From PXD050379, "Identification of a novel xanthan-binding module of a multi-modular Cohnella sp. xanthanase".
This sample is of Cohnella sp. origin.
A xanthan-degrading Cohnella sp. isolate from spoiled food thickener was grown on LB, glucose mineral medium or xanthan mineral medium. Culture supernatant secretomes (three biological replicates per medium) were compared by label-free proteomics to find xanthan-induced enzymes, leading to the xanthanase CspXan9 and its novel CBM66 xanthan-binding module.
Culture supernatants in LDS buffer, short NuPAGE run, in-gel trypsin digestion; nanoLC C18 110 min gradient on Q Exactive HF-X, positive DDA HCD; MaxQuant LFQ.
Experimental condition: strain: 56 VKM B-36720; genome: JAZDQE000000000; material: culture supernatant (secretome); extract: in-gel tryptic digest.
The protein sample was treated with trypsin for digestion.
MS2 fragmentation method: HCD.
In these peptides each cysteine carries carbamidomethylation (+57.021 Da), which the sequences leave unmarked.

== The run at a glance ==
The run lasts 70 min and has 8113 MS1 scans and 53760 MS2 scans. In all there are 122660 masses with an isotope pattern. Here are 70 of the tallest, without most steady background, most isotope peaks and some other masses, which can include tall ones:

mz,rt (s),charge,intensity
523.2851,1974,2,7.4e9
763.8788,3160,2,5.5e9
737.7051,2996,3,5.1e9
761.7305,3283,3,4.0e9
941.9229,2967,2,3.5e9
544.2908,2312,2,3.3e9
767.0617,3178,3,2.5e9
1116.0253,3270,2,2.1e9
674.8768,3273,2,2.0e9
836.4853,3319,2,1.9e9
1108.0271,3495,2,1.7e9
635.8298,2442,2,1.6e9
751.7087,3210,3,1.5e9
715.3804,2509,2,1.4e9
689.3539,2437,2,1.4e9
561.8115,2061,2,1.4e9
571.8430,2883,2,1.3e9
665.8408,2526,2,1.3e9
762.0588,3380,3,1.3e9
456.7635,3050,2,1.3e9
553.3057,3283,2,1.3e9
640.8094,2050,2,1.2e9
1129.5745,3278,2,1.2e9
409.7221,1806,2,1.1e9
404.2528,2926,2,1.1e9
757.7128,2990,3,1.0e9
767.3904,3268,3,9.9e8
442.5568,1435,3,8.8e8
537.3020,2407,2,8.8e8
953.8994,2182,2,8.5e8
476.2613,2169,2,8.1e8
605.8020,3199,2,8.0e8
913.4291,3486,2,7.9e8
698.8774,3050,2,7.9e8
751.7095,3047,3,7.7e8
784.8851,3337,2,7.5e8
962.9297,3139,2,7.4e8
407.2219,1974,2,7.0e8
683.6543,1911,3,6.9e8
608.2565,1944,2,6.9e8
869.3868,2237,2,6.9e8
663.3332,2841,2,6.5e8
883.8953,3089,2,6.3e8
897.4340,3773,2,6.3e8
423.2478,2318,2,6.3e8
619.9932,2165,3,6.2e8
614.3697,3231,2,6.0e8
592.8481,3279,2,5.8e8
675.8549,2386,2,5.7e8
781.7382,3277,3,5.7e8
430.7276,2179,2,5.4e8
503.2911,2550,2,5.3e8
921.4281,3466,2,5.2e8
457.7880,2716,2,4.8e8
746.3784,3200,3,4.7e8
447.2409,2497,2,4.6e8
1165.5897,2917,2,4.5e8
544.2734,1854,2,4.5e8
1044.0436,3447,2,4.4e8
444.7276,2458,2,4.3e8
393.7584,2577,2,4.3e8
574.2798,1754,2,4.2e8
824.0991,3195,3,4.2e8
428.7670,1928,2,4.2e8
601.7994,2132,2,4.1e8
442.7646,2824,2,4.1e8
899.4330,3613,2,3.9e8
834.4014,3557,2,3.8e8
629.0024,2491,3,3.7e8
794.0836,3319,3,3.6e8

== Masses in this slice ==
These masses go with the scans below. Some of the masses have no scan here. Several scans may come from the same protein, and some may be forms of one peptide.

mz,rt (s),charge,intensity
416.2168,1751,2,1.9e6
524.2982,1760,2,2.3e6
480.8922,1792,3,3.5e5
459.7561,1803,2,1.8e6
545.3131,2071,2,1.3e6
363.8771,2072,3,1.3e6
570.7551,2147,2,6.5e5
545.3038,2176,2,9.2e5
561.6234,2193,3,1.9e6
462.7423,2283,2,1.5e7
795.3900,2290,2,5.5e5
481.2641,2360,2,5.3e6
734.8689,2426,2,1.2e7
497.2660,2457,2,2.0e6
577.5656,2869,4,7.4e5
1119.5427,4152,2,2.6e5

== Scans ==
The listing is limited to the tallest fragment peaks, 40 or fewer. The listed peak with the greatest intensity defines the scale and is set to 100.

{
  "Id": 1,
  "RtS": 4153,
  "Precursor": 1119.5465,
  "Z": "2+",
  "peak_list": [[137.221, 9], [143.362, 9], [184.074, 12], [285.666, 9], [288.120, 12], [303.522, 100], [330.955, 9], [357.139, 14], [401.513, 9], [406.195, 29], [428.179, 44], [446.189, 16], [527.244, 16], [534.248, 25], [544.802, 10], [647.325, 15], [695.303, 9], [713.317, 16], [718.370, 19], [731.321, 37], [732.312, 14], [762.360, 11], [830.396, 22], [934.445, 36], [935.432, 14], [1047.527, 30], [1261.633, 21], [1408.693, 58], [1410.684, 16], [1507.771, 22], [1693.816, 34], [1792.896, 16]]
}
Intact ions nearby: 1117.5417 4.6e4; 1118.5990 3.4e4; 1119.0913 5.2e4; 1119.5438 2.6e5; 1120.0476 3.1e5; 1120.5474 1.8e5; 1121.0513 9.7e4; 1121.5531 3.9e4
Best candidate: DATSAVDAVFDVISEALQSGDK
Assignment confidence: 0.99
Competing matches: none in contention
Source protein: HU family DNA-binding protein (KB449_10905, A0ABT6TF80, Cohnella hashimotonis)
Ion assignments: 1408.693 is y13 | 428.179 is b5-18 | 731.321 is b8 | 934.445 is y9 | 1693.816 is y16 | 1047.527 is y10 | 406.195 is y4 | 534.248 is y5 | 1507.771 is y14 | 830.396 is b9 | 1261.633 is y12 | 718.370 is y7 | 713.317 is b8-18 | 527.244 is b6-18 | 1792.896 is y17 | 446.189 is b5 | 647.325 is y6 | 357.139 is b4-18 | 288.120 is b3

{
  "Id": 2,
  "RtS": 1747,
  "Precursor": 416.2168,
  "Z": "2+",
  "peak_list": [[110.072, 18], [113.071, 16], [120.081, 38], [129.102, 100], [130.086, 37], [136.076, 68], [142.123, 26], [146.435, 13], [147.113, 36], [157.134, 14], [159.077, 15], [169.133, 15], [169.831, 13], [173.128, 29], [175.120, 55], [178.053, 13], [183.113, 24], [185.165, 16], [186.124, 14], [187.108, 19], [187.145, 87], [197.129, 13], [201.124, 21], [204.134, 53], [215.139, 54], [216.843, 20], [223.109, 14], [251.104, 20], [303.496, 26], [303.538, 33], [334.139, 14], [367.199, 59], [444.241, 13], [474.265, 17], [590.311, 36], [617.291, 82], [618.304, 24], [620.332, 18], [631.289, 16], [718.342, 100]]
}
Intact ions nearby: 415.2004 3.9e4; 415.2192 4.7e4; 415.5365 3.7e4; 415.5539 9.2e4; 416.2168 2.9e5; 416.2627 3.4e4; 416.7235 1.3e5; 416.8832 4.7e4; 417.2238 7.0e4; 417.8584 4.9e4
Best candidate: ITSYYGK
Assignment confidence: 0.80
Competing matches: none in contention
Source protein: Peptidoglycan DD-metalloendopeptidase family protein (KB449_31495, A0ABT6TT79, Cohnella hashimotonis), if the peptide is right
Ion assignments: 129.102 is y1-18 | 718.342 is y6 | 187.145 is a2 | 617.291 is y5 | 136.076 is imm. Y | 367.199 is y3 | 215.139 is b2 | 204.134 is y2 | 130.086 is y1-17 | 147.113 is y1 | 251.104 is internal SY | 187.108 is y2-17 | 223.109 is internal SY-28 | 186.124 is y2-18 | 197.129 is b2-18

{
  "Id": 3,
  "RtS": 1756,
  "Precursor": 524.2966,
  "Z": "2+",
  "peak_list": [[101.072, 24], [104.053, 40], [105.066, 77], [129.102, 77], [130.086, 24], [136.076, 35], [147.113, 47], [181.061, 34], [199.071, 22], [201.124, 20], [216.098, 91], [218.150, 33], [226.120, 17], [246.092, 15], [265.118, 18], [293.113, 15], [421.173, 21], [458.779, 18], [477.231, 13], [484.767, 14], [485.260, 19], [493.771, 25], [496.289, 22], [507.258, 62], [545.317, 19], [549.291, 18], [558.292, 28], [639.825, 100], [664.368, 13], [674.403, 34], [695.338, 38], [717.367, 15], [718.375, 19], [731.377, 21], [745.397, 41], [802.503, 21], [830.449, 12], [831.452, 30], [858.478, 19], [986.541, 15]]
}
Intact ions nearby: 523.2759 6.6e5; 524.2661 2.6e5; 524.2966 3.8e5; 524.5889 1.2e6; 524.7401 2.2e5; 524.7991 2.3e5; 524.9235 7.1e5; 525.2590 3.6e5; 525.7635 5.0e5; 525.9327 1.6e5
Best candidate: MNKTELIAK
Assignment confidence: 0.99
Competing matches: none in contention
Source protein: HU family DNA-binding protein (KB449_10905, A0ABT6TF80, Cohnella hashimotonis)
Ion assignments: 129.102 is y1-18 | 147.113 is y1 | 104.053 is imm. M | 674.403 is y6 | 218.150 is y2 | 130.086 is y1-17 | 802.503 is y7 | 201.124 is y2-17 | 458.779 is y8^2+ | 717.367 is b6 | 246.092 is b2 | 830.449 is b7

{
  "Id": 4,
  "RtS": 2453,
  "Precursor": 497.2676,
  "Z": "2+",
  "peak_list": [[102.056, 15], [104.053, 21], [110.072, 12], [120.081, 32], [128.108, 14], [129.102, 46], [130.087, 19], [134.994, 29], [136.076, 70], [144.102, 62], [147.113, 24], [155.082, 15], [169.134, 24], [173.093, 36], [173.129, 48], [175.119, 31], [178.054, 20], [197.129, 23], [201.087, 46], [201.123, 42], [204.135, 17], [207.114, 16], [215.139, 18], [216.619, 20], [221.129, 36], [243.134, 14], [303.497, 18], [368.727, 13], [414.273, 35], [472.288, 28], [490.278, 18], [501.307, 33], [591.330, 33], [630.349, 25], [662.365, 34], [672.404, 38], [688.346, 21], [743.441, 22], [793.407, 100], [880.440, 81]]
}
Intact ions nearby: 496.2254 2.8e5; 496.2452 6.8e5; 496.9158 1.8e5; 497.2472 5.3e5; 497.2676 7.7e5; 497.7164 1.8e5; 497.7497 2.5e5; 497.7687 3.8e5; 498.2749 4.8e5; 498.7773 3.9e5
Best candidate: ISYESPLGK
Assignment confidence: 0.99
Competing matches: none in contention
Source protein: Transcription elongation factor GreA (greA, A0ABT6TSW8, Cohnella hashimotonis)
Ion assignments: 793.407 is y7 | 880.440 is y8 | 136.076 is imm. Y | 173.129 is a2 | 129.102 is y1-18 | 201.123 is b2 | 414.273 is y4 | 501.307 is y5 | 630.349 is y6 | 147.113 is y1 | 130.087 is y1-17 | 204.135 is y2 | 102.056 is imm. E

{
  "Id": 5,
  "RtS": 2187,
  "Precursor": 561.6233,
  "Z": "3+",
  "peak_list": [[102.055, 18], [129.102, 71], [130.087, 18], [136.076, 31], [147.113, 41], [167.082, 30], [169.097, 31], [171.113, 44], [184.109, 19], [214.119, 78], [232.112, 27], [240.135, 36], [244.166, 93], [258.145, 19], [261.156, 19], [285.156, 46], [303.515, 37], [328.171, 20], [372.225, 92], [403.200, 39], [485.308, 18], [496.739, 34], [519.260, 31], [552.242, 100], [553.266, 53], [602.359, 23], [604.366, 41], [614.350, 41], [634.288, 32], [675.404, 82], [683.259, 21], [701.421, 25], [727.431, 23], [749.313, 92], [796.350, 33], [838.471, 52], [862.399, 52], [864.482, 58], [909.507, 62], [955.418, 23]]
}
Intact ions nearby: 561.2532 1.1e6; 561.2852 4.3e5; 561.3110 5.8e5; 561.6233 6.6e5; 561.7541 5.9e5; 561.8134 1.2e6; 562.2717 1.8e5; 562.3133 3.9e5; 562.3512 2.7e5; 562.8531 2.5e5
Best candidate: GRNPQTGDEIEIPAGK at M+1
Assignment confidence: 0.90
Competing matches: none in contention
Source protein: HU family DNA-binding protein (KB449_10905, A0ABT6TF80, Cohnella hashimotonis)
Ion assignments: 372.225 is y4 | 129.102 is y1-18 | 838.471 is y8-18 | 147.113 is y1 | 614.350 is y6 | 727.431 is y7 | 955.418 is b9 | 328.171 is b3 | 258.145 is y3-17 | 102.055 is imm. E | 130.087 is y1-17 | 485.308 is y5

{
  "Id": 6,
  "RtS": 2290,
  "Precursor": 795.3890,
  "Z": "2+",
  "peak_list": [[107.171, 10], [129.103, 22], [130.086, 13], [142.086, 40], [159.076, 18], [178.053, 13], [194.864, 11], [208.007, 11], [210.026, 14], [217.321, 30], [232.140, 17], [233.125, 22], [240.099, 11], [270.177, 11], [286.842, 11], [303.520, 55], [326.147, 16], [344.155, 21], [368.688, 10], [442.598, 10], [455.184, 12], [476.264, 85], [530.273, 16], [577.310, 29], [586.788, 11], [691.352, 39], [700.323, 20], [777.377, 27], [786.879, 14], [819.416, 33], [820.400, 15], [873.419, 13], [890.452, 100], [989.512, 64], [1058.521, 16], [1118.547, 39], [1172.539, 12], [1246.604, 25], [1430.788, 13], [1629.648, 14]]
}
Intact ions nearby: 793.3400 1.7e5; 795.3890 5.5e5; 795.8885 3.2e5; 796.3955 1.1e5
Best candidate: GTGQQEVAQNTPFGR
Assignment confidence: 0.99
Competing matches: none in contention
Source protein: Chaperone protein DnaJ (dnaJ, A0ABT6TK62, Cohnella hashimotonis)
Ion assignments: 890.452 is y8 | 476.264 is y4 | 989.512 is y9 | 1118.547 is y10 | 691.352 is y6 | 819.416 is y7 | 577.310 is y5 | 1246.604 is y11 | 344.155 is b4 | 700.323 is b7 | 159.076 is b2 | 232.140 is y2 | 326.147 is b4-18 | 786.879 is precursor-17^2+ | 873.419 is y8-17 | 455.184 is b5-17

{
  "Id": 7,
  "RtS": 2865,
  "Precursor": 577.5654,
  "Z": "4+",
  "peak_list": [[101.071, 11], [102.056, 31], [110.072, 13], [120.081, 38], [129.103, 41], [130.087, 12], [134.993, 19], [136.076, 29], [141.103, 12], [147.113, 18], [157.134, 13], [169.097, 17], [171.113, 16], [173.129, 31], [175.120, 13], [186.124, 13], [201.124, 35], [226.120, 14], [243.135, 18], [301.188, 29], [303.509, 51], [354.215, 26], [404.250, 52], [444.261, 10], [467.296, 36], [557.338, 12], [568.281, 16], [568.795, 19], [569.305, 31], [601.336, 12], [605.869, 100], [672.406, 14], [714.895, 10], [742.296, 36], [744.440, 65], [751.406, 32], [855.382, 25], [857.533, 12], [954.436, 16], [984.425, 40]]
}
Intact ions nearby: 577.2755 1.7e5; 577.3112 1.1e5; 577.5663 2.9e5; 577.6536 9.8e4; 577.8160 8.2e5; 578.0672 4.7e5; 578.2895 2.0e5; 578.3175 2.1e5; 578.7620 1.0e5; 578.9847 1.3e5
Best candidate: NPQTGDEIEIPAGKIPAFKPGK
Assignment confidence: 0.90
Competing matches: none in contention
Source protein: HU family DNA-binding protein (KB449_10905, A0ABT6TF80, Cohnella hashimotonis)
Ion assignments: 605.869 is y12^2+ | 744.440 is y7 | 404.250 is y12^3+ | 129.103 is y1-18 | 984.425 is b9 | 120.081 is imm. F | 742.296 is b7 | 467.296 is internal PAGKI | 102.056 is imm. E | 301.188 is y3 | 354.215 is internal PAGK | 855.382 is b8 | 243.135 is internal EI | 147.113 is y1 | 169.097 is internal PA | 226.120 is internal PQ | 186.124 is y2-18 | 557.338 is y11^2+ | 857.533 is y8 | 141.103 is internal PA-28 | 130.087 is y1-17 | 101.071 is imm. Q | 444.261 is internal PAFK

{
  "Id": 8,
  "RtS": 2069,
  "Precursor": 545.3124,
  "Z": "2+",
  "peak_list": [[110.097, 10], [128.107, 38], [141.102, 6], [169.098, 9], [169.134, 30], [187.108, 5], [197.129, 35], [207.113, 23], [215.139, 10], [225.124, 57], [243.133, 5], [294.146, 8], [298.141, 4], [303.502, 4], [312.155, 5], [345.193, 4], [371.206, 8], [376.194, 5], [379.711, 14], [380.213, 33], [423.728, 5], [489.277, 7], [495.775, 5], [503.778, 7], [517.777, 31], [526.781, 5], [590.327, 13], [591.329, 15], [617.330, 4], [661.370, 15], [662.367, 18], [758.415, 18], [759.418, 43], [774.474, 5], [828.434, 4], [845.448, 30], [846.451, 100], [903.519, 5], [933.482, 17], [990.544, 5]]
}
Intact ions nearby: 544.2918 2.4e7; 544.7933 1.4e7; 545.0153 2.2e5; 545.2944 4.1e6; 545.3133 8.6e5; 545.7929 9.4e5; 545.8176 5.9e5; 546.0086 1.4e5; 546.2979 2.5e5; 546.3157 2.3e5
Best candidate: VSELADLSKK
Assignment confidence: 0.90
Competing matches: none in contention
Source protein: HU family DNA-binding protein (KB449_10905, A0ABT6TF80, Cohnella hashimotonis)
Ion assignments: 169.098 is b2-18 | 495.775 is y9^2+ | 774.474 is y7 | 990.544 is y9 | 187.108 is b2 | 903.519 is y8 | 298.141 is b3-18

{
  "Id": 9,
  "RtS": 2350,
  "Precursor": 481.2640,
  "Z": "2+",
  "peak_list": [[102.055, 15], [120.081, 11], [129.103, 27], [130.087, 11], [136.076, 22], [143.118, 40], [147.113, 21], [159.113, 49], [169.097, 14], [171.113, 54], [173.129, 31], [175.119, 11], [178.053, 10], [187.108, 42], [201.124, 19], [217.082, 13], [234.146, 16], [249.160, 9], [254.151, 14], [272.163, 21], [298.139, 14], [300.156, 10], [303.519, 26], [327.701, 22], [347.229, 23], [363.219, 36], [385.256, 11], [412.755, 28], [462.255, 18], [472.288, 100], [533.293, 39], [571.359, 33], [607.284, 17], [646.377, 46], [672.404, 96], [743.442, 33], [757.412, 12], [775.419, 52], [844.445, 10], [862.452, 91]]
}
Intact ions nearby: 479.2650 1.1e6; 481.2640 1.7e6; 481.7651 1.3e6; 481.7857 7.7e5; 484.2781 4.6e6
Compared with scan 8, this peptide measures about 128.10 Da lighter. Shared peaks include scan 8's b2. Moved by the same mass: scan 8's y7 to 646.377 (y6 here), y8 to 775.419 (y7 here), y9 to 862.452 (y8 here).
Best candidate: VSELADLSK
Assignment confidence: 0.99
Competing matches: none in contention
Source protein: HU family DNA-binding protein (KB449_10905, A0ABT6TF80, Cohnella hashimotonis)
Ion assignments: 862.452 is y8 | 775.419 is y7 | 159.113 is a2 | 646.377 is y6 | 187.108 is b2 | 533.293 is y5 | 129.103 is y1-18 | 347.229 is y3 | 147.113 is y1 | 462.255 is y4 | 234.146 is y2 | 102.055 is imm. E | 169.097 is b2-18 | 298.139 is b3-18 | 757.412 is y7-18 | 130.087 is y1-17 | 844.445 is y8-18 | 300.156 is internal LAD

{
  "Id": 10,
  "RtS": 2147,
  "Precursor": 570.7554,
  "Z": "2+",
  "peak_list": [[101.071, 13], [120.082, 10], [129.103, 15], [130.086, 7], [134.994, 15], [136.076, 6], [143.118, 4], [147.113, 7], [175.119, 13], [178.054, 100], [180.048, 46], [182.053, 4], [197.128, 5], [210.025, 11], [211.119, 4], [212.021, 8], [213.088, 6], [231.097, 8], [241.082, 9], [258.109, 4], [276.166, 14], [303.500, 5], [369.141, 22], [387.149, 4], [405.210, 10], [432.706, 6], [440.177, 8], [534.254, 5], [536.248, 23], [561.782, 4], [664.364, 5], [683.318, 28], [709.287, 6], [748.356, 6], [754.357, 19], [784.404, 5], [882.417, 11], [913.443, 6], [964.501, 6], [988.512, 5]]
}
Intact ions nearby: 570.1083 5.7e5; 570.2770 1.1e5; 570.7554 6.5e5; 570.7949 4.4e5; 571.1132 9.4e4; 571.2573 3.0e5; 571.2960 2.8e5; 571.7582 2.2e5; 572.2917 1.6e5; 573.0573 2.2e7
Best candidate: EEQAFMETR
Assignment confidence: 0.99
Competing matches: none in contention
Source protein: Transcription elongation factor GreA (greA, A0ABT6TSW8, Cohnella hashimotonis)
Ion assignments: 683.318 is y5 | 536.248 is y4 | 369.141 is b3-18 | 754.357 is y6 | 276.166 is y2 | 175.119 is y1 | 101.071 is imm. Q | 882.417 is y7 | 405.210 is y3 | 120.082 is imm. F | 241.082 is b2-18 | 440.177 is b4-18 | 231.097 is a2 | 432.706 is y7-18^2+ | 387.149 is b3

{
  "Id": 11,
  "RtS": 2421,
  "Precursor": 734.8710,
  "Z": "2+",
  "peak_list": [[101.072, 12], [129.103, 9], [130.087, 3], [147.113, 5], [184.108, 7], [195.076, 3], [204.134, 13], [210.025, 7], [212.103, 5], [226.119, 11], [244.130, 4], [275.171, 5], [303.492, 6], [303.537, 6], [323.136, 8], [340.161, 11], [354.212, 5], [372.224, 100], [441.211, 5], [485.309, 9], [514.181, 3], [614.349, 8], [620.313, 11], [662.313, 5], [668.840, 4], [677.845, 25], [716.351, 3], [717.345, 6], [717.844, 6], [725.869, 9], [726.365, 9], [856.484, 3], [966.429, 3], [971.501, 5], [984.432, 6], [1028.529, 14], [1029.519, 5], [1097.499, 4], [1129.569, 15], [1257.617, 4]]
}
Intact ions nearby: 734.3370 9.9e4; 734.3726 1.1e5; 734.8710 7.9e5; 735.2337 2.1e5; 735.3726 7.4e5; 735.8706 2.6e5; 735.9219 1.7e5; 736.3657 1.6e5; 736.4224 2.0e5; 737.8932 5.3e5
Best candidate: NPQTGDEIEIPAGK
Assignment confidence: 0.99
Competing matches: none in contention
Source protein: HU family DNA-binding protein (KB449_10905, A0ABT6TF80, Cohnella hashimotonis)
Ion assignments: 372.224 is y4 | 677.845 is y13^2+ | 1129.569 is y11 | 1028.529 is y10 | 204.134 is y2 | 101.072 is imm. Q | 620.313 is y12-18^2+ | 340.161 is b3 | 226.119 is internal PQ | 726.365 is precursor-17^2+ | 485.309 is y5 | 725.869 is precursor-18^2+ | 129.103 is y1-18 | 614.349 is y6 | 323.136 is b3-17 | 184.108 is a2 | 984.432 is b9 | 147.113 is y1 | 441.211 is b4 | 212.103 is b2 | 354.212 is y4-18 | 275.171 is y3 | 971.501 is y9 | 668.840 is y13-18^2+ | 1257.617 is y12 | 1097.499 is b10 | 856.484 is y8 | 195.076 is b2-17 | 966.429 is b9-18 | 130.087 is y1-17

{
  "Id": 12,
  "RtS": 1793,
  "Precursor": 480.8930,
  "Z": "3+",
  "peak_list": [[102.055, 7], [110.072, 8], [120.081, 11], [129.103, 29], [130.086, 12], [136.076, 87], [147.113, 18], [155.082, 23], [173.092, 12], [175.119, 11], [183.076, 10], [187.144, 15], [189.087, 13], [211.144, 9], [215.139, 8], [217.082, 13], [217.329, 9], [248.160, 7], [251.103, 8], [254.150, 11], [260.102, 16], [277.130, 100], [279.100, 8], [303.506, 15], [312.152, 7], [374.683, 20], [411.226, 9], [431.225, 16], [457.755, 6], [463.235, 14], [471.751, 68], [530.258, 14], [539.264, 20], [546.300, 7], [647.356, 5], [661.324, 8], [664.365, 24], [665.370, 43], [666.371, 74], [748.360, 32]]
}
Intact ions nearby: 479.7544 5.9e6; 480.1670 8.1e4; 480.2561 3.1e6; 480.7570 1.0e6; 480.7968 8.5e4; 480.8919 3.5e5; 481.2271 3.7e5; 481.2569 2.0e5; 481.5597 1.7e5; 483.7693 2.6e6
Best candidate: EAYDTLSDDQKR
Assignment confidence: 0.99
Competing matches: none in contention
Source protein: Chaperone protein DnaJ (dnaJ, A0ABT6TK62, Cohnella hashimotonis)
Ion assignments: 136.076 is imm. Y | 748.360 is y6 | 539.264 is y9^2+ | 374.683 is y6^2+ | 431.225 is y7^2+ | 530.258 is y9-18^2+ | 173.092 is a2 | 175.119 is y1 | 183.076 is b2-18 | 661.324 is y5 | 546.300 is y4 | 102.055 is a1

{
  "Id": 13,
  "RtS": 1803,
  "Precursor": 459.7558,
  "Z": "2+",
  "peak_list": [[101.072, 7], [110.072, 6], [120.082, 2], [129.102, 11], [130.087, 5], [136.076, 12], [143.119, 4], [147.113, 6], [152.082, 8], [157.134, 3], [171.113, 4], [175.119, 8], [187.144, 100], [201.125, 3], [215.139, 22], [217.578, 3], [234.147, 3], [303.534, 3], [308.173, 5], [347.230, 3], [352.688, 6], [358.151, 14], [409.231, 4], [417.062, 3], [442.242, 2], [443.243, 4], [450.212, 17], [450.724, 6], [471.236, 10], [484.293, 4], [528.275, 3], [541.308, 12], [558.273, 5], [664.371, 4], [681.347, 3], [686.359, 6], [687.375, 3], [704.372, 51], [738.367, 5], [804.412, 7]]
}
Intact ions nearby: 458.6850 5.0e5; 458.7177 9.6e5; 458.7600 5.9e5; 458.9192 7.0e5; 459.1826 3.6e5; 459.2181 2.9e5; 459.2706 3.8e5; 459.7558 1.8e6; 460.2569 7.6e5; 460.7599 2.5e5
Best candidate: TLYGHLSK
Assignment confidence: 0.99
Competing matches: none in contention
Source protein: Peptidoglycan DD-metalloendopeptidase family protein (KB449_31495, A0ABT6TT79, Cohnella hashimotonis)
Ion assignments: 187.144 is a2 | 704.372 is y6 | 215.139 is b2 | 358.151 is internal YGH | 541.308 is y5 | 136.076 is imm. Y | 129.102 is y1-18 | 471.236 is internal LYGH | 147.113 is y1 | 352.688 is y6^2+ | 110.072 is imm. H | 686.359 is y6-18 | 130.087 is y1-17 | 308.173 is internal GHL | 484.293 is y4 | 409.231 is y7^2+ | 347.230 is y3 | 234.147 is y2 | 201.125 is internal LS

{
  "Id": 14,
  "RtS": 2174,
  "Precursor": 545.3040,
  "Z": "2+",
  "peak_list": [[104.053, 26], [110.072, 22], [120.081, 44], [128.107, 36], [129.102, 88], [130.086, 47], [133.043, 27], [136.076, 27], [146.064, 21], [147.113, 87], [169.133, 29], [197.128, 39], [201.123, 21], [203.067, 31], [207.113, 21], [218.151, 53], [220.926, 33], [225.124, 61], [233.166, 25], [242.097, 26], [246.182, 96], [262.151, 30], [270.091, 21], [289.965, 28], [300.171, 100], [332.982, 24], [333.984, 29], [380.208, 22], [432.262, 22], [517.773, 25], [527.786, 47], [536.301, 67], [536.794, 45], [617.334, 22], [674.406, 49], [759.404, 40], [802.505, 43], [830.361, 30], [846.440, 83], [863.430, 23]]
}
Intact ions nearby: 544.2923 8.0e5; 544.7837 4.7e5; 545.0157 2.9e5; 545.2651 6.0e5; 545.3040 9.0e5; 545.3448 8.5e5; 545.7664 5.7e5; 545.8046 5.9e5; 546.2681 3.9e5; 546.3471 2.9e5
Relative to scan 3, the neutral mass is about 42.01 Da heavier. Shared peaks include that scan's y1, y2, y6 and y7.
Best candidate: [Acetyl]-MNKTELIAK
Assignment confidence: 0.99
Competing matches: none in contention
Source protein: HU family DNA-binding protein (KB449_10905, A0ABT6TF80, Cohnella hashimotonis)
Ion assignments: 129.102 is y1-18 | 147.113 is y1 | 536.301 is precursor-18^2+ | 218.151 is y2 | 674.406 is y6 | 130.086 is y1-17 | 536.794 is precursor-17^2+ | 802.505 is y7 | 104.053 is imm. M | 201.123 is y2-17 | 146.064 is a1 | 270.091 is b2-18

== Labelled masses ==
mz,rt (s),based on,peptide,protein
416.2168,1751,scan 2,ITSYYGK (uncertain),"Peptidoglycan DD-metalloendopeptidase family protein (A0ABT6TT79), if the peptide is right"
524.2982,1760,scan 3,MNKTELIAK,HU family DNA-binding protein (A0ABT6TF80)
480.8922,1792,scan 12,EAYDTLSDDQKR,dnaJ
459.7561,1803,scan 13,TLYGHLSK,Peptidoglycan DD-metalloendopeptidase family protein (A0ABT6TT79)
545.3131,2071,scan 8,VSELADLSKK,HU family DNA-binding protein (A0ABT6TF80)
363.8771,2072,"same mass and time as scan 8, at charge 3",VSELADLSKK,HU family DNA-binding protein (A0ABT6TF80)
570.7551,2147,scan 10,EEQAFMETR,greA
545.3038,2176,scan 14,[Acetyl]-MNKTELIAK,HU family DNA-binding protein (A0ABT6TF80)
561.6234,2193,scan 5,GRNPQTGDEIEIPAGK at M+1,HU family DNA-binding protein (A0ABT6TF80)
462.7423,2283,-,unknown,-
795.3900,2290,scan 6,GTGQQEVAQNTPFGR,dnaJ
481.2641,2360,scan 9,VSELADLSK,HU family DNA-binding protein (A0ABT6TF80)
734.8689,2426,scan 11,NPQTGDEIEIPAGK,HU family DNA-binding protein (A0ABT6TF80)
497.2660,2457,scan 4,ISYESPLGK,greA
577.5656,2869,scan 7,NPQTGDEIEIPAGKIPAFKPGK,HU family DNA-binding protein (A0ABT6TF80)
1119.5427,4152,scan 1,DATSAVDAVFDVISEALQSGDK,HU family DNA-binding protein (A0ABT6TF80)

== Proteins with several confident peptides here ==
- Scans 1, 3, 5, 7, 8, 9, 11 and 14: 7 peptides of HU family DNA-binding protein (KB449_10905, A0ABT6TF80, Cohnella hashimotonis). These scans cover residues 1-41 and 60-83 of its 90 residues.
- Scans 4 and 10: 2 peptides of Transcription elongation factor GreA (greA, A0ABT6TSW8, Cohnella hashimotonis). These scans cover residues 55-63 and 119-127 of its 156 residues.
- Scans 6 and 12: 2 peptides of Chaperone protein DnaJ (dnaJ, A0ABT6TK62, Cohnella hashimotonis). These scans cover residues 52-63 and 164-178 of its 372 residues.